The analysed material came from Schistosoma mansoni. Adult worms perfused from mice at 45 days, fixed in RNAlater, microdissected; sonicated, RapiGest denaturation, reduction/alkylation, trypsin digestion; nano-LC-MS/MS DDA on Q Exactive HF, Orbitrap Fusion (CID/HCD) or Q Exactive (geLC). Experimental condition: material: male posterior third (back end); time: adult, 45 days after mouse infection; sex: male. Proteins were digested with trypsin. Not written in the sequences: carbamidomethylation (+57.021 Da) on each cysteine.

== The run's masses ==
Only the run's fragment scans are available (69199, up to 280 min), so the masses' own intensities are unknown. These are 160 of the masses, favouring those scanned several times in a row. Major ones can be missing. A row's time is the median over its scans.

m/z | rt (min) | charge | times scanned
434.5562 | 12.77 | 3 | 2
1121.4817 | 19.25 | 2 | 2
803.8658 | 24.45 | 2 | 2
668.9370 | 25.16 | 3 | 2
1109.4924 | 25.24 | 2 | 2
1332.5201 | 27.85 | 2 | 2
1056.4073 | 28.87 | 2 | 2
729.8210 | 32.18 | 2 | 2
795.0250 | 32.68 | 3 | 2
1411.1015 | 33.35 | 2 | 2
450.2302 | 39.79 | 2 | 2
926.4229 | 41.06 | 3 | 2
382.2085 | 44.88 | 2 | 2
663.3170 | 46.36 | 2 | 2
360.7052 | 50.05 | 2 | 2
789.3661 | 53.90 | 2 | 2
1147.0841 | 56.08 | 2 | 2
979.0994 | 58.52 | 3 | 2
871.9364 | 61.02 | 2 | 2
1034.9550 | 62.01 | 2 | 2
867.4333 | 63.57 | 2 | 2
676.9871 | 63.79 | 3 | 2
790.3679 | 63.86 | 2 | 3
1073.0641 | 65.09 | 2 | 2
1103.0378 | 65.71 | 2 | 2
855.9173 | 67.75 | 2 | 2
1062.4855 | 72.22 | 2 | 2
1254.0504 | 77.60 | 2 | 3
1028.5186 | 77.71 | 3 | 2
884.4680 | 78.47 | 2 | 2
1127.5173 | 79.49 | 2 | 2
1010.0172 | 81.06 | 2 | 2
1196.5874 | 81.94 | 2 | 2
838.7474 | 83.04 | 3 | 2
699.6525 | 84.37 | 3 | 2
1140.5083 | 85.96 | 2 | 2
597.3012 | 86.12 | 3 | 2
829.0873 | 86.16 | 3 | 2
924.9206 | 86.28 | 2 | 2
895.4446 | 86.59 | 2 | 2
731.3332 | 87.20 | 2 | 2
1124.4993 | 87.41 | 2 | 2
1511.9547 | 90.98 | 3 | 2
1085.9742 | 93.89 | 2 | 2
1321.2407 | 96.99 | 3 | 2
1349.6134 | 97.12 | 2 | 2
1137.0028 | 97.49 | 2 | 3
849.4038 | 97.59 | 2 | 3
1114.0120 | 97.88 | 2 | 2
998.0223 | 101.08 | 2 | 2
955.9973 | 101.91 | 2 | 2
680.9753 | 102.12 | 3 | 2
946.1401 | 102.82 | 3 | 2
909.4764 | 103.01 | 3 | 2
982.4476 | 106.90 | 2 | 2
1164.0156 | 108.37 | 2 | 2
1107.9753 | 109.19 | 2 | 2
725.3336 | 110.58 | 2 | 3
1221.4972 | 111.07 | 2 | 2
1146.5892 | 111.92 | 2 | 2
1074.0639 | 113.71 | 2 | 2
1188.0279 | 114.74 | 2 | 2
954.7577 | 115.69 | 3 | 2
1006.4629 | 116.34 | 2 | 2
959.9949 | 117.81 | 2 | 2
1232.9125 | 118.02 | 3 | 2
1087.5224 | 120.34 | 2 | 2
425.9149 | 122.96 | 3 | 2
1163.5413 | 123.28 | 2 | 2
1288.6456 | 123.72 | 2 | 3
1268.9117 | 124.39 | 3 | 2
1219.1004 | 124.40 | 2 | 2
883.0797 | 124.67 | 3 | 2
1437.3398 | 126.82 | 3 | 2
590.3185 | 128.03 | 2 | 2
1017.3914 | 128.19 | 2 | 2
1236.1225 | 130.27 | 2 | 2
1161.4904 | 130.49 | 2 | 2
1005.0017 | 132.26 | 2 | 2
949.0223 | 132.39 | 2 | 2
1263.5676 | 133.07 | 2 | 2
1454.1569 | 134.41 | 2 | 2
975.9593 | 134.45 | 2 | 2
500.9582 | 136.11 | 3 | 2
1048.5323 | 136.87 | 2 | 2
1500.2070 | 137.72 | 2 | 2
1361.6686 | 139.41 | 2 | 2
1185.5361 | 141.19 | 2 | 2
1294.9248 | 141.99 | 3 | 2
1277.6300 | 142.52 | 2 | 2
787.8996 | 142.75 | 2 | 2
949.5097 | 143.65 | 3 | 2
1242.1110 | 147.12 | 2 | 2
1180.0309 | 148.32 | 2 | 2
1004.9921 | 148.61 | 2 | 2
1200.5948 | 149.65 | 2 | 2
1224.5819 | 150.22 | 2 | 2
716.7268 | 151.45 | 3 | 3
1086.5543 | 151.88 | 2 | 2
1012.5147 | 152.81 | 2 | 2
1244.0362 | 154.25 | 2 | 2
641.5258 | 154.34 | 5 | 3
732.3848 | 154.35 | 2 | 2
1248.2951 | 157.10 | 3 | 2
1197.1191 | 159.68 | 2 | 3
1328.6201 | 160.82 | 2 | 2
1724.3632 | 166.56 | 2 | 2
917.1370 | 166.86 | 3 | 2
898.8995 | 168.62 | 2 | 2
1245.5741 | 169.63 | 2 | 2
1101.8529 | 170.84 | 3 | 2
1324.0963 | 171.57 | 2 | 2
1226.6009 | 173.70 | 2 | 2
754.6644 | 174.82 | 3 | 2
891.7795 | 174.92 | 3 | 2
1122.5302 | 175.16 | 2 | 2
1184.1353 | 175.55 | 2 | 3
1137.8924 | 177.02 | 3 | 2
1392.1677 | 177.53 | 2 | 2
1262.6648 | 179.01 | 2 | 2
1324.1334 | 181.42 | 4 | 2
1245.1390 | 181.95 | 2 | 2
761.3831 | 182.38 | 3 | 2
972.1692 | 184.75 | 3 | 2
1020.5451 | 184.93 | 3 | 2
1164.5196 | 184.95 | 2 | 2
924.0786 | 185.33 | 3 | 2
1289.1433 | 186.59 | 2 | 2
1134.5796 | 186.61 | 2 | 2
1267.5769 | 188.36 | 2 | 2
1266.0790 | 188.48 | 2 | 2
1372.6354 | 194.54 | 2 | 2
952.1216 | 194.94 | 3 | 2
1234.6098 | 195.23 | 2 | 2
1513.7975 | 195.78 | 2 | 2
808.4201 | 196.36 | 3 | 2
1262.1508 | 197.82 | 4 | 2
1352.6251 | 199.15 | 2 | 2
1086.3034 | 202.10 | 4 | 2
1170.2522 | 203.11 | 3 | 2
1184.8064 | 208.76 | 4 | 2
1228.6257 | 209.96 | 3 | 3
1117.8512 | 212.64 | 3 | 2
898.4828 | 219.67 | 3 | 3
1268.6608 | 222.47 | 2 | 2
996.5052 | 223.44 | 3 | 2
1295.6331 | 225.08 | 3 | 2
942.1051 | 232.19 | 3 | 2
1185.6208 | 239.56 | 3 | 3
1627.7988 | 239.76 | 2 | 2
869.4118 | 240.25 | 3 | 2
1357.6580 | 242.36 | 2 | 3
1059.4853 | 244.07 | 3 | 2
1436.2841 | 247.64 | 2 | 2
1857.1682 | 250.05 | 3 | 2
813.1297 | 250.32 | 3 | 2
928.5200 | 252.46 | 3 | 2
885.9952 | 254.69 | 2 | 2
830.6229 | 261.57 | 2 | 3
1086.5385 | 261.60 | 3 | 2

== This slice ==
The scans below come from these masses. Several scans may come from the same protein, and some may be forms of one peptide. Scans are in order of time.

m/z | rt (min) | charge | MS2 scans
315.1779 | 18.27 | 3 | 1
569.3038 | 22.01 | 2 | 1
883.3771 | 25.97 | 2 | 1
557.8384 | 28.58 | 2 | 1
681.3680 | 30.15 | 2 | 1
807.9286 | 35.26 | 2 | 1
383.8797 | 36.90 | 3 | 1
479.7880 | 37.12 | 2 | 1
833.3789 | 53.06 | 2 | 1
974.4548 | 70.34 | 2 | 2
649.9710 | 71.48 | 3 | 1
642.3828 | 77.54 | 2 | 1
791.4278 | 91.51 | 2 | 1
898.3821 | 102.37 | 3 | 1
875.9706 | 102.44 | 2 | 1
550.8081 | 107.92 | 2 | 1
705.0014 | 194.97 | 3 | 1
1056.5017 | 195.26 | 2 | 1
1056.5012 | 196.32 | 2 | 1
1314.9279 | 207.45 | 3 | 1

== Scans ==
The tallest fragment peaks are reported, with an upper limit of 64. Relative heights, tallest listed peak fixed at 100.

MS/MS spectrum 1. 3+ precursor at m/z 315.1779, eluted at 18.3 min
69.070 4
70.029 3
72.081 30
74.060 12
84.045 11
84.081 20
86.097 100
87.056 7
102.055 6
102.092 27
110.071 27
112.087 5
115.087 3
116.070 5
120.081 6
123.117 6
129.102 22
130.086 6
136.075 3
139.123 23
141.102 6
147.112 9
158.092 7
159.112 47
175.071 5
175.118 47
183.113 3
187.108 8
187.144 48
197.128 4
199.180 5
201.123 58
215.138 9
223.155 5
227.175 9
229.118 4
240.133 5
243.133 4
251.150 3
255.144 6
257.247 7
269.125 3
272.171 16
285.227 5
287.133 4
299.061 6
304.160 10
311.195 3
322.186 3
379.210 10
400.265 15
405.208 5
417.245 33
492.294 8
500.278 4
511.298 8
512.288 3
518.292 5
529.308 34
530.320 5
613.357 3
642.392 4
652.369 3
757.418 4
Likeliest peptide: SVDIEKPR 99%
From: Sidoreflexin (A0A5K4EZF7)
Annotation:
ion	m/z
immonium V	72.081
immonium E-H2O	84.045
immonium K-NH3	84.081
immonium L/I	86.097
immonium E	102.055
immonium R-NH3	112.087
y1-NH3	158.092
a2	159.112
y1	175.118
b2	187.108
internal-DI-CO	201.123
internal-IE-CO	215.138
internal-DI	229.118
internal-IE	243.133
y2-NH3	255.144
y2	272.171
y6²⁺	379.210
y3	400.265
y4-H2O	511.298
y4	529.308
y5	642.392
y6	757.418

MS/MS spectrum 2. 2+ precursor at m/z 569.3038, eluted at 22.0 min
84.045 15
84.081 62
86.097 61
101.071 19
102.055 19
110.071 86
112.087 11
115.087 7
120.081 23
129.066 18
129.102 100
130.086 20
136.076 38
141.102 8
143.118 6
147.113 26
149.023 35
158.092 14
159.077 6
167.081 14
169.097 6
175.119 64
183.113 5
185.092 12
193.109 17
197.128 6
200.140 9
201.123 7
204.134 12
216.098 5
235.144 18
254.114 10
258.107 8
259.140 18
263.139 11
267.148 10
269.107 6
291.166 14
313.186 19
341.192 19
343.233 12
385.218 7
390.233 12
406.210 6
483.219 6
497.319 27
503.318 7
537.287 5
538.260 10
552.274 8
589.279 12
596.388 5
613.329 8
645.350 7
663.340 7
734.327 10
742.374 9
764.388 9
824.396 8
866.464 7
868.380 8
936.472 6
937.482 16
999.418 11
Likeliest peptide: PSSPSELVHGK 90%
From: Sidoreflexin (A0A5K4EZF7)
Annotation:
ion	m/z
immonium E-H2O	84.045
immonium K-NH3	84.081
immonium L/I	86.097
immonium E	102.055
immonium H	110.071
y1-H2O	129.102
y1-NH3	130.086
y1	147.113
b2-H2O	167.081
b2	185.092
y2	204.134
b3-H2O	254.114
y3	341.192
internal-PSELVH	663.340
y8	866.464
y9-NH3	936.472

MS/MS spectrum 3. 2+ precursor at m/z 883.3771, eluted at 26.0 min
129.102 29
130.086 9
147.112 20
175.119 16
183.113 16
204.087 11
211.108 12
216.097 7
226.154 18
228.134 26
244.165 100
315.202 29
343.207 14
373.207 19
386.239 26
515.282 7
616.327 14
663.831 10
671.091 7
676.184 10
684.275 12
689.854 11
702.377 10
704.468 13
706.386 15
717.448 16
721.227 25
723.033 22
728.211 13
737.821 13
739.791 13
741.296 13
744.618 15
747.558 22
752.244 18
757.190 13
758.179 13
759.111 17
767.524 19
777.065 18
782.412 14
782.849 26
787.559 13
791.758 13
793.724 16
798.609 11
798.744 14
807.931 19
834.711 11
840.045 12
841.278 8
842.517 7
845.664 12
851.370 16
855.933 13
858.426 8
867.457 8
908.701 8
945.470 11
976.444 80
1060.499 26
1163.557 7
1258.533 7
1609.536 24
Likeliest peptide: LNTDDM[Oxidation]DSNQTEAAPK 99%
From: SUI1 domain-containing protein (A0A3Q0KI18)
Annotation:
ion	m/z
y1-H2O	129.102
y1-NH3	130.086
y1	147.112
b2-NH3	211.108
y2-H2O	226.154
b2	228.134
y2	244.165
y3	315.202
y4	386.239
y5	515.282
y6	616.327
y8	858.426
y9	945.470
y10	1060.499

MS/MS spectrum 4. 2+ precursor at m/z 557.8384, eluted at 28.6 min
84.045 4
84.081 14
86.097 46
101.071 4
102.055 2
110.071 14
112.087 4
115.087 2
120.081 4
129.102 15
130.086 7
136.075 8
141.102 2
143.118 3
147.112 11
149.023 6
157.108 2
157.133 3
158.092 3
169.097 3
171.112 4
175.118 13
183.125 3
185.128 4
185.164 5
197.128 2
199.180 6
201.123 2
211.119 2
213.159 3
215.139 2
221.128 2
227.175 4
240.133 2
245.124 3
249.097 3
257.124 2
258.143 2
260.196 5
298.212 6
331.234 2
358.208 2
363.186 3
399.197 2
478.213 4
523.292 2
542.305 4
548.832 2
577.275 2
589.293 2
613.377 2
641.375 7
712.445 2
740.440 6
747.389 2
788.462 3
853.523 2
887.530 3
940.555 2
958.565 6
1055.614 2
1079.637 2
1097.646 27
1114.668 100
Likeliest peptide: RAVSQVVLSR 99%
From: Sidoreflexin (A0A5K4EZF7)
Annotation:
ion	m/z
immonium Q-NH3	84.045
immonium L/I	86.097
immonium Q	101.071
immonium R-NH3	112.087
y1-H2O	157.108
y1-NH3	158.092
y1	175.118
b2-NH3	211.119
internal-AVS-H2O	240.133
y2-NH3	245.124
internal-AVS	258.143
y3-NH3	358.208
b5	542.305
prec-H2O²⁺	548.832
a6	613.377
b6	641.375
a7	712.445
b7	740.440
y7	788.462
b8	853.523
y8	887.530
b9	940.555
y9	958.565
prec	1114.668

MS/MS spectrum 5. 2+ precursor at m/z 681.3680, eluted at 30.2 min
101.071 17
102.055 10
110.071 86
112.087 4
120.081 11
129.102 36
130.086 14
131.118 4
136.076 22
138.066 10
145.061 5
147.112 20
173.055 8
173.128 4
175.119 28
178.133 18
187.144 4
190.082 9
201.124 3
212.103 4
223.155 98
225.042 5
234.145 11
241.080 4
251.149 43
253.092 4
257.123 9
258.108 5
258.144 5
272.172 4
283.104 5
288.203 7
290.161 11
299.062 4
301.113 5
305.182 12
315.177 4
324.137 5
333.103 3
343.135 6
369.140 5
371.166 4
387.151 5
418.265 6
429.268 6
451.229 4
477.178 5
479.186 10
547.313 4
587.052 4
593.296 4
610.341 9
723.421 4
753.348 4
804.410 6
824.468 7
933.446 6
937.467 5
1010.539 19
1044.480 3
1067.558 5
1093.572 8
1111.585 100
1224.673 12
Likeliest peptide: HITGETLGGHAIR 99%
From: Cathepsin B-like cysteine proteinase (cb1.1, Q8MNY2)
Annotation:
ion	m/z
immonium E	102.055
immonium H	110.071
immonium R-NH3	112.087
y1	175.119
a2	223.155
b2	251.149
y2	288.203
y6	610.341
y7	723.421
y8	824.468
y10	1010.539
y11-H2O	1093.572
y11	1111.585
y12	1224.673

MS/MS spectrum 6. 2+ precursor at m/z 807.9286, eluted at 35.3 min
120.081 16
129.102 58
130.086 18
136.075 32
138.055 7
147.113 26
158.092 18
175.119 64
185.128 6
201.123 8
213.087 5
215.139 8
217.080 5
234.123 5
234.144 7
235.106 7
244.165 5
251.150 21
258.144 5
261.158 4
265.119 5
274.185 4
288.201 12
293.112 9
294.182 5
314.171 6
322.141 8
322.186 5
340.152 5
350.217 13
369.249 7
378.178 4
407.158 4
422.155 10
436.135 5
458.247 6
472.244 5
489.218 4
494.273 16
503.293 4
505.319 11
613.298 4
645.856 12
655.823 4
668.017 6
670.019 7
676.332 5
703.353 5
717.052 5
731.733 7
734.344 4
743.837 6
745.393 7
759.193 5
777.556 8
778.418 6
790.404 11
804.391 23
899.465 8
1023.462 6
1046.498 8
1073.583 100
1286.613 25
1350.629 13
Likeliest peptide: no confident match

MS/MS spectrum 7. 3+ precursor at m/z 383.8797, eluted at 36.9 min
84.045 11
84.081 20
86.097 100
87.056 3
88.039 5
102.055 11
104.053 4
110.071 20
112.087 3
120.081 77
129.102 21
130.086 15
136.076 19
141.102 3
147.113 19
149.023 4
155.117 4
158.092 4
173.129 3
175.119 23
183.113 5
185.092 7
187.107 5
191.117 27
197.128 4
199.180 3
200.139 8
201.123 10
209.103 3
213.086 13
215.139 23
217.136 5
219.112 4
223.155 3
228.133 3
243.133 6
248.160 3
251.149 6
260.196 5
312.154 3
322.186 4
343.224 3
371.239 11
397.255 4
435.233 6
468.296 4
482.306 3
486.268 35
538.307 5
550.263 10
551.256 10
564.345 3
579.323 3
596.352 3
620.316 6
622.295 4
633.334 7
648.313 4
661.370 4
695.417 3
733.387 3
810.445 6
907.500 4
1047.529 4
Likeliest peptide: LEPDVQAHIK 99%
From: Sidoreflexin (A0A5K4EZF7)
Annotation:
ion	m/z
immonium E-H2O	84.045
immonium K-NH3	84.081
immonium L/I	86.097
immonium D	88.039
immonium E	102.055
immonium H	110.071
y1-H2O	129.102
y1-NH3	130.086
y1	147.113
a2	215.139
b2	243.133
y2	260.196
internal-PDV	312.154
internal-AHI	322.186
y3	397.255
y4	468.296
y5-NH3	579.323
y5	596.352
internal-PDVQAH	648.313
y6	695.417
y7	810.445
y8	907.500

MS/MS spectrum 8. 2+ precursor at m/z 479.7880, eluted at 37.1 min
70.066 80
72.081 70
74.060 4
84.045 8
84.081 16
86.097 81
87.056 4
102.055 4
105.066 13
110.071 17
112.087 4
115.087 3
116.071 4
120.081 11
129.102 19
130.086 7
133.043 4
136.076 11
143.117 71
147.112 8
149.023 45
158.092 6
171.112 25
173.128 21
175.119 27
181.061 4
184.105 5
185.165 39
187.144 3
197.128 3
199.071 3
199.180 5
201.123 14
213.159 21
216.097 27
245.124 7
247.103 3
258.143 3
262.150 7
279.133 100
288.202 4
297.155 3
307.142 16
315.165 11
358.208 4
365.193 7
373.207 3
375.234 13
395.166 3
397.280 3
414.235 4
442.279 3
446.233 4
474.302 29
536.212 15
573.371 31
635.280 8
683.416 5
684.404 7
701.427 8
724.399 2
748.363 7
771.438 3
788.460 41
Likeliest peptide: AVSQVVLSR 99%
From: Sidoreflexin (A0A5K4EZF7)
Annotation:
ion	m/z
immonium V	72.081
immonium Q-NH3	84.045
immonium L/I	86.097
immonium R-NH3	112.087
a2	143.117
y1-NH3	158.092
b2	171.112
internal-LS-CO	173.128
y1	175.119
internal-VL-CO	185.165
internal-LS	201.123
internal-VL	213.159
internal-SQ	216.097
y2-NH3	245.124
b3	258.143
y2	262.150
internal-VSQ-H2O	297.155
internal-VSQ	315.165
y3-NH3	358.208
y3	375.234
internal-VSQV	414.235
y4	474.302
y5	573.371
y6-H2O	683.416
y6-NH3	684.404
y6	701.427
y7-NH3	771.438
y7	788.460

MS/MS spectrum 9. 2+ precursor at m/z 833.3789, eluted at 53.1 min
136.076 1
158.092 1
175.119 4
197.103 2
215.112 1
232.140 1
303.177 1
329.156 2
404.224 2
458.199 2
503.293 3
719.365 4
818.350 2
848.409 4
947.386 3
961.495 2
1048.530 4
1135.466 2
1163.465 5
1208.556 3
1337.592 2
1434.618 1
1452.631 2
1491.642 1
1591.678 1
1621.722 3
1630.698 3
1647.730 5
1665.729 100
Likeliest peptide: GRDECSIESEVTAGR 99%
From: Cathepsin B-like cysteine proteinase (cb1.1, Q8MNY2)
Annotation:
ion	m/z
y1-NH3	158.092
y1	175.119
b2-NH3	197.103
y2-NH3	215.112
y2	232.140
y3	303.177
b3	329.156
y4	404.224
b4	458.199
y5	503.293
y7	719.365
b7	818.350
y8	848.409
b8	947.386
y9	961.495
y10	1048.530
a10	1135.466
b10	1163.465
y11	1208.556
y12	1337.592
b13	1434.618
y13	1452.631
b14	1491.642

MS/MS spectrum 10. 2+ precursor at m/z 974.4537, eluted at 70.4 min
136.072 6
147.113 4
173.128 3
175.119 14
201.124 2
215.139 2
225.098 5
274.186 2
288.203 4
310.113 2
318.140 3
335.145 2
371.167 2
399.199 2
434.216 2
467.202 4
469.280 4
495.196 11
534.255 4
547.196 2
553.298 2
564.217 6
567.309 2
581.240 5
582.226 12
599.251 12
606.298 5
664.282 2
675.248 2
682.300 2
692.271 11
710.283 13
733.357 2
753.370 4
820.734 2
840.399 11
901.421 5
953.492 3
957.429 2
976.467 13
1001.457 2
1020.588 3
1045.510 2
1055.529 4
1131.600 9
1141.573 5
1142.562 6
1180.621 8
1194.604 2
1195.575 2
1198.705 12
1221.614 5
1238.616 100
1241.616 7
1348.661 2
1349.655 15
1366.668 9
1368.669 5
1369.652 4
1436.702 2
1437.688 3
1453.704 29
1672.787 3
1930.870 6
Likeliest peptide: GQGDHSQPSTLSFATCVR 99%
From: Venom protein (G4VNL7)
Annotation:
ion	m/z
internal-LS-CO	173.128
y1	175.119
internal-LS	201.124
internal-TL	215.139
b3-H2O	225.098
y2	274.186
internal-GDH	310.113
y3	434.216
a5	467.202
b5	495.196
b6-H2O	564.217
b6	582.226
y5	606.298
b7-H2O	692.271
b7	710.283
y6	753.370
y7	840.399
y8	953.492
y10	1141.573
y11	1238.616
y12-H2O	1348.661
y12-NH3	1349.655
y12	1366.668
y13	1453.704

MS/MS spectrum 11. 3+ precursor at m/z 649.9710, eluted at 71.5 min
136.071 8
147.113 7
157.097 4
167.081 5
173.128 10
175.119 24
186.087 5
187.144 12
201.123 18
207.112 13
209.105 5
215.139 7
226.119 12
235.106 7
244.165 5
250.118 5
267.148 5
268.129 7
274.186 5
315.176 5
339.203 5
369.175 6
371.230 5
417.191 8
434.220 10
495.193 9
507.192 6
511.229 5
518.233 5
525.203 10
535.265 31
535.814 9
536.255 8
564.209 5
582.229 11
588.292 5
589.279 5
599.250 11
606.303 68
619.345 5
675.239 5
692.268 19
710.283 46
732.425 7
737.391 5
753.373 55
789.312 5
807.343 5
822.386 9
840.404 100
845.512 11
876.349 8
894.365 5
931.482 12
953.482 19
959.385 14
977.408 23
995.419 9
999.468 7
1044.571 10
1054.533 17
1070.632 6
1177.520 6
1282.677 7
The same neutral mass as scan 10, in a different charge state. Shared peaks include scan 10's b7, y1, y2, y3, y5, y6, y7 and y8.
Likeliest peptide: GQGDHSQPSTLSFATCVR 99%
From: Venom protein (G4VNL7)
Annotation:
ion	m/z
internal-LS-CO	173.128
y1	175.119
b2	186.087
internal-TL-CO	187.144
internal-LS	201.123
internal-SF-CO	207.112
internal-TL	215.139
internal-QP	226.119
internal-SF	235.106
y2	274.186
y3-NH3	417.191
y3	434.220
b5	495.193
y4-NH3	518.233
y4	535.265
b6-H2O	564.209
b6	582.229
y5-H2O	588.292
y5-NH3	589.279
y5	606.303
b7-H2O	692.268
b7	710.283
y6	753.373
b8	807.343
y7-H2O	822.386
y7	840.404
b9-H2O	876.349
b9	894.365
y8	953.482
b10-H2O	977.408
b10	995.419
y9	1054.533
b12-H2O	1177.520

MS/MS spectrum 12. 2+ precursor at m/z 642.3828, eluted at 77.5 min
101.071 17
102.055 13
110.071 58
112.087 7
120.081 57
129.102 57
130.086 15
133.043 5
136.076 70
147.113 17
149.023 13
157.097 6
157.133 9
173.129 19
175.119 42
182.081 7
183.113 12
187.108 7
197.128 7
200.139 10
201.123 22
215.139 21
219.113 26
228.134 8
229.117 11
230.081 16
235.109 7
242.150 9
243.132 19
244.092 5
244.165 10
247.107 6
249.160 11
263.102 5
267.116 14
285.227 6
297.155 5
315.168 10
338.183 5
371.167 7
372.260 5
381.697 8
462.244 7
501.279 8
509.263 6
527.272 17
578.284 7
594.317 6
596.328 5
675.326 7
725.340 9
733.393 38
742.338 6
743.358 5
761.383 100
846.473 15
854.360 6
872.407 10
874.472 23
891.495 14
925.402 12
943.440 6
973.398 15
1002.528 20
Likeliest peptide: LELENISIKPK 90%
From: Dynactin subunit 1 (A0A3Q0KPL2)
Annotation:
ion	m/z
immonium E	102.055
y1-H2O	129.102
y1-NH3	130.086
y1	147.113
a2	215.139
b2	243.132
y2	244.165
y3	372.260

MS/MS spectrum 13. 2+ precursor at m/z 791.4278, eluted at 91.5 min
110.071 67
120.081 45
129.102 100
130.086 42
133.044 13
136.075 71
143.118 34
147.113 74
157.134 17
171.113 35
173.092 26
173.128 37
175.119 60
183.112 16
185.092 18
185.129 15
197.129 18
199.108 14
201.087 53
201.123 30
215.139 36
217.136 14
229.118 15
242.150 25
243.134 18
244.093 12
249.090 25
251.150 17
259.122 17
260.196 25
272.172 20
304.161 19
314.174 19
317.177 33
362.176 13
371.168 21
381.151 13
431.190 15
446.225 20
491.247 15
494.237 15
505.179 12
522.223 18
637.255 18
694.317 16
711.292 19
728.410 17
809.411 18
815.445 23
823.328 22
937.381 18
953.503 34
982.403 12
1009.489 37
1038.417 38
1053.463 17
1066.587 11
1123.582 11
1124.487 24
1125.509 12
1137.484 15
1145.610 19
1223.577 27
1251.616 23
Likeliest peptide: AEITTLHDQIEALK 99%
From: Dynactin subunit 1 (A0A3Q0KPL2)
Annotation:
ion	m/z
immonium H	110.071
y1-H2O	129.102
y1-NH3	130.086
y1	147.113
a2	173.092
b2	201.087
y2	260.196
b3	314.174
internal-HDQ	381.151
internal-LHDQ	494.237
y8	953.503
b9	1009.489
y9	1066.587
b11	1251.616

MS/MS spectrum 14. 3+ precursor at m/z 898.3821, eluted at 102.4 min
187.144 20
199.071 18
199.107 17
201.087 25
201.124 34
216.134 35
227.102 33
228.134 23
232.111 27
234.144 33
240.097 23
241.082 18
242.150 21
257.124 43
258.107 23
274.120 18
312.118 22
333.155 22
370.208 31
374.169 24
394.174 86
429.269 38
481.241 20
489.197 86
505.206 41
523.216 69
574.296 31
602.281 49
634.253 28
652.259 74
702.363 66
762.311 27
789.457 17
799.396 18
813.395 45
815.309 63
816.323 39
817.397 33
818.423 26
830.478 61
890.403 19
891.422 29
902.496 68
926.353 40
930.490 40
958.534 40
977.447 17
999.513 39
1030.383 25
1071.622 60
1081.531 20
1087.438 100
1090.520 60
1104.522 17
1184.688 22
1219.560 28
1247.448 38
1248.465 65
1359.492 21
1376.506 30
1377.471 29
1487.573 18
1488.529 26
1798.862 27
Likeliest peptide: LSKPEFDLCVQECGSQYEECSK 90%
From: Venom protein (G4VNL7)
Annotation:
ion	m/z
b2	201.124
y2-H2O	216.134
y2	234.144
internal-PEF	374.169
y3	394.174
internal-PEFD	489.197
y4-H2O	505.206
y4	523.216
internal-PEFDL	602.281
y5-H2O	634.253
y5	652.259
internal-PEFDLC	762.311
b7-H2O	799.396
a8	902.496
y7-NH3	926.353
b8	930.490
y9	1087.438
b9	1090.520
y11	1376.506

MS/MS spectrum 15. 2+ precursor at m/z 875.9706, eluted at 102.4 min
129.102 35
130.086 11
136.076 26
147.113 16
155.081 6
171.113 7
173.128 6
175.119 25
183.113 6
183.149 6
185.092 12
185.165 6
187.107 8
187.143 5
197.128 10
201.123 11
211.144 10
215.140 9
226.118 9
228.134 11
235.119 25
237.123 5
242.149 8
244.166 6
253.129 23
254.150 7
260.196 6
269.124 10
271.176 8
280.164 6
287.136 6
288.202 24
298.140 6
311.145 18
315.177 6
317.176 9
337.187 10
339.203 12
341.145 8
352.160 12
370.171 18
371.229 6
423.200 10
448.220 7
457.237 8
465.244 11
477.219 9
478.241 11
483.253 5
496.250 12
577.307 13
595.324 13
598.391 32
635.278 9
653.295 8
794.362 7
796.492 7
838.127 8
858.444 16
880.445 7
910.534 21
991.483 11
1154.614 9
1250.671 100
Likeliest peptide: GGATTLPGADGGPTPLQLK 90%
From: Dynactin subunit 1 (A0A3Q0KPL2)
Annotation:
ion	m/z
y1-H2O	129.102
y1-NH3	130.086
y1	147.113
internal-PGA	226.118
y2	260.196
b4-H2O	269.124
b4	287.136
internal-PLQ	339.203
internal-PGAD	341.145
b5-H2O	370.171
y3-NH3	371.229
b6-H2O	483.253
y5	598.391
y7	796.492
y9	910.534
y13	1250.671

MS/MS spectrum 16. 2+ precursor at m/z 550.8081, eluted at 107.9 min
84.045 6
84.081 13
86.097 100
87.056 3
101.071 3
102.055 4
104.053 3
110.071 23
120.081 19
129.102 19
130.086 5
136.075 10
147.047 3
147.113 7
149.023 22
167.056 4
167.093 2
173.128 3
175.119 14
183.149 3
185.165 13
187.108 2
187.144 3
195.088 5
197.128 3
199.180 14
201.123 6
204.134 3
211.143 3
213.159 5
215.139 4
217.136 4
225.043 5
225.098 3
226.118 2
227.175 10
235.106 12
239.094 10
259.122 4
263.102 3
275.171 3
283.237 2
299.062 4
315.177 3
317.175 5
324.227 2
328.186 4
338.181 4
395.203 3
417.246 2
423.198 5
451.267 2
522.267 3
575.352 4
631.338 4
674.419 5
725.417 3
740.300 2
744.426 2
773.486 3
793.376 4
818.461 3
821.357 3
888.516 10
Likeliest peptide: DFISHLLQK 95%
From: Putative calcium/calmodulin-dependent protein kinase (A0A3Q0KH15)
Annotation:
ion	m/z
immonium Q-NH3	84.045
immonium K-NH3	84.081
immonium L/I	86.097
immonium Q	101.071
immonium H	110.071
immonium F	120.081
y1-H2O	129.102
y1-NH3	130.086
y1	147.113
a2	235.106
b2	263.102
y2	275.171
internal-ISH	338.181
internal-ISHL	451.267
y6	725.417
Another precursor seems to contribute: IVDVVTSVLR (2+), giving y1 175.119, b2 213.159, b3 328.186, y5 575.352, y6 674.419, y7 773.486, y8 888.516

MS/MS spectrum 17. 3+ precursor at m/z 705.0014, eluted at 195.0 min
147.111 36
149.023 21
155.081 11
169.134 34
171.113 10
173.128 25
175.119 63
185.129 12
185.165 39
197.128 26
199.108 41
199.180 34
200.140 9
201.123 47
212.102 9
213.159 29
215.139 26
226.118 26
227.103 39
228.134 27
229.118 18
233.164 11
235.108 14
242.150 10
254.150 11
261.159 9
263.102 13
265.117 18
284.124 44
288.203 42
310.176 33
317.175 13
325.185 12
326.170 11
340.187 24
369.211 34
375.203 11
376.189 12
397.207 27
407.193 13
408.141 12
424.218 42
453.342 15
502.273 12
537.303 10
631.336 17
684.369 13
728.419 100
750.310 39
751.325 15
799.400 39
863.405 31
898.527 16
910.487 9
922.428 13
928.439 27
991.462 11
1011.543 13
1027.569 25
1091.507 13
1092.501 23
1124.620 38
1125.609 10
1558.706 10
Likeliest peptide: YGPVEAGFTVYEDFLNYK as its M+1 isotope 99%
From: Cathepsin B-like cysteine proteinase (cb1.1, Q8MNY2)
Annotation:
ion	m/z
y1	147.111
y2	310.176
y3-NH3	407.193
y3	424.218
y4	537.303
y5	684.369
y6	799.400
b9	922.428
y7	928.439
y8	1091.507
y8 iso1	1092.501

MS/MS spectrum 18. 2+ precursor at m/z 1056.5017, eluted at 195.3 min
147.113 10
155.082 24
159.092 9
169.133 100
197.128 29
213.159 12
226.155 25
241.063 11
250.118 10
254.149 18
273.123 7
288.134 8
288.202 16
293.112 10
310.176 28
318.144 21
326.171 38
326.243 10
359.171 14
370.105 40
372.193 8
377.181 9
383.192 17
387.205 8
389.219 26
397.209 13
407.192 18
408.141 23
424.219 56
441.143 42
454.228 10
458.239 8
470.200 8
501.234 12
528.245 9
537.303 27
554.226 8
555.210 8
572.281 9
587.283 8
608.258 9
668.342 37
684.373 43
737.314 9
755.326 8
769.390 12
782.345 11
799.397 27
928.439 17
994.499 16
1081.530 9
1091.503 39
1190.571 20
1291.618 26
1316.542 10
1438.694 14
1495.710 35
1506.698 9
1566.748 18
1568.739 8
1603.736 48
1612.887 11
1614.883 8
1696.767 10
Likeliest peptide: YGPVEAGFTVYEDFLNYK 99%
From: Cathepsin B-like cysteine proteinase (cb1.1, Q8MNY2)
Annotation:
ion	m/z
y1	147.113
internal-GPV	254.149
y2	310.176
b3	318.144
internal-PVE	326.171
internal-AGFT	377.181
internal-GPVE	383.192
internal-PVEA	397.209
y3-NH3	407.192
internal-YED	408.141
y3	424.219
internal-PVEAG	454.228
b5-H2O	528.245
y4	537.303
internal-YEDF	555.210
y5	684.373
y6	799.397
y7	928.439
y8	1091.503
y9	1190.571
y10	1291.618
y11	1438.694
y12	1495.710
y13	1566.748

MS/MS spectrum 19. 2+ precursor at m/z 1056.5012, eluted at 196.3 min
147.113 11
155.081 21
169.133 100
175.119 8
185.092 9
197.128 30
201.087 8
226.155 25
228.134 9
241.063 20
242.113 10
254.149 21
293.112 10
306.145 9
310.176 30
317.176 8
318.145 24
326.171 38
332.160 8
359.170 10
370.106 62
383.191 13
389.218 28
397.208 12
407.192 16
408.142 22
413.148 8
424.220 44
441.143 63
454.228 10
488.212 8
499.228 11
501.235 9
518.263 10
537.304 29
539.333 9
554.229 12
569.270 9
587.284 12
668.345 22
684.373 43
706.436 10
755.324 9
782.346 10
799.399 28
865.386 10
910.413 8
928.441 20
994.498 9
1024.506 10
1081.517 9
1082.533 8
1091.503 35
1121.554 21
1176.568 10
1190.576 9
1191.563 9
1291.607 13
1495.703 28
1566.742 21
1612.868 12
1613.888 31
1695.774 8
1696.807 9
The same precursor as scan 18. Recurring here: that scan's y5, y6, y7, y8, y9, y10, y12 and y13.
Likeliest peptide: YGPVEAGFTVYEDFLNYK 99%
From: Cathepsin B-like cysteine proteinase (cb1.1, Q8MNY2)
Annotation:
ion	m/z
y1	147.113
internal-GPV	254.149
internal-GFT	306.145
y2	310.176
b3	318.145
internal-PVE	326.171
internal-GPVE	383.191
internal-PVEA	397.208
y3-NH3	407.192
internal-YED	408.142
y3	424.220
internal-PVEAG	454.228
y4	537.304
y9-NH3²⁺	587.284
y5	684.373
y6	799.399
y7	928.441
y8	1091.503
y9	1190.576
y10	1291.607
y12	1495.703
y13	1566.742
y14	1695.774

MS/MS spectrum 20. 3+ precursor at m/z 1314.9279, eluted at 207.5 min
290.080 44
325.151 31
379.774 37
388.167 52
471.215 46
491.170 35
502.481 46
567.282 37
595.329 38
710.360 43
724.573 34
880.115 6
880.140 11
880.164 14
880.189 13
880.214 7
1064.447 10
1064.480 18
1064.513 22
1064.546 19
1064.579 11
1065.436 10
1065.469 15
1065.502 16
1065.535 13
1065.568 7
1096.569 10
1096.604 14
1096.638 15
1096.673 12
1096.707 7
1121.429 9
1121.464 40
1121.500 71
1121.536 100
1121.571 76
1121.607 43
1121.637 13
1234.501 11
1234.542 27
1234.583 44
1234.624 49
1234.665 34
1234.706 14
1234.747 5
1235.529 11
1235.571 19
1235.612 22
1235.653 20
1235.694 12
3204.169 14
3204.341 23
Likeliest peptide: QNVELSAVDLLSCCESCGLGCEGGILGPAWDYWVK 60%; else something unlisted 40%
From: Cathepsin B-like cysteine proteinase (cb1.1, Q8MNY2), if the peptide is right
Annotation:
ion	m/z
b3-NH3	325.151
internal-CGLG	388.167
b4	471.215
b5-NH3	567.282
y4	595.329
y5	710.360
y8	1064.513
y9	1121.536
y10	1234.624

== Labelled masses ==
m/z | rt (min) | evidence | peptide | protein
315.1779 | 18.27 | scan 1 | SVDIEKPR | Sidoreflexin (A0A5K4EZF7)
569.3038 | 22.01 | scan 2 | PSSPSELVHGK | Sidoreflexin (A0A5K4EZF7)
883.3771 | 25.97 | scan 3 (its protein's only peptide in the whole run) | LNTDDM[Oxidation]DSNQTEAAPK | SUI1 domain-containing protein (A0A3Q0KI18) (rests on one peptide)
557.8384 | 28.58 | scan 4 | RAVSQVVLSR | Sidoreflexin (A0A5K4EZF7)
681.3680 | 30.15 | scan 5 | HITGETLGGHAIR | cb1.1
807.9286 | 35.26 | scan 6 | unknown | -
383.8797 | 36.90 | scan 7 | LEPDVQAHIK | Sidoreflexin (A0A5K4EZF7)
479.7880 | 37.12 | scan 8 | AVSQVVLSR | Sidoreflexin (A0A5K4EZF7)
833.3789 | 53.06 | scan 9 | GRDECSIESEVTAGR | cb1.1
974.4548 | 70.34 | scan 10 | GQGDHSQPSTLSFATCVR | Venom protein (G4VNL7)
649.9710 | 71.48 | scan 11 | GQGDHSQPSTLSFATCVR | Venom protein (G4VNL7)
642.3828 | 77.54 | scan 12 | LELENISIKPK | Dynactin subunit 1 (A0A3Q0KPL2)
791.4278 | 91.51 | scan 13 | AEITTLHDQIEALK | Dynactin subunit 1 (A0A3Q0KPL2)
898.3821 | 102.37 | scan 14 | LSKPEFDLCVQECGSQYEECSK | Venom protein (G4VNL7)
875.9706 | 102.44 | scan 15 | GGATTLPGADGGPTPLQLK | Dynactin subunit 1 (A0A3Q0KPL2)
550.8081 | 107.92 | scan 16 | DFISHLLQK | Putative calcium/calmodulin-dependent protein kinase (A0A3Q0KH15)
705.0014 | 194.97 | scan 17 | YGPVEAGFTVYEDFLNYK as its M+1 isotope | cb1.1
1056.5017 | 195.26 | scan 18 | YGPVEAGFTVYEDFLNYK | cb1.1
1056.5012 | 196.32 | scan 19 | YGPVEAGFTVYEDFLNYK | cb1.1
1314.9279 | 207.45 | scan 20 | QNVELSAVDLLSCCESCGLGCEGGILGPAWDYWVK (uncertain) | cb1.1, if the peptide is right

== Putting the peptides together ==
- Scans 1, 2, 4, 7 and 8: 5 peptides of Sidoreflexin (A0A5K4EZF7). These scans cover residues 2-20, 229-238 and 303-312 of its 329 residues.
- Scans 5, 9, 17, 18 and 19: 3 peptides of Cathepsin B-like cysteine proteinase (cb1.1, Q8MNY2). These scans cover residues 255-272, 278-290 and 324-338 of its 340 residues. Scan 20 may belong here too.
- Scans 10, 11 and 14: 2 peptides of Venom protein (G4VNL7). These scans cover residues 28-49 and 76-93 of its 134 residues.
- Scans 12, 13 and 15: 3 peptides of Dynactin subunit 1 (A0A3Q0KPL2). These scans cover residues 271-281, 324-337 and 452-470 of its 1541 residues.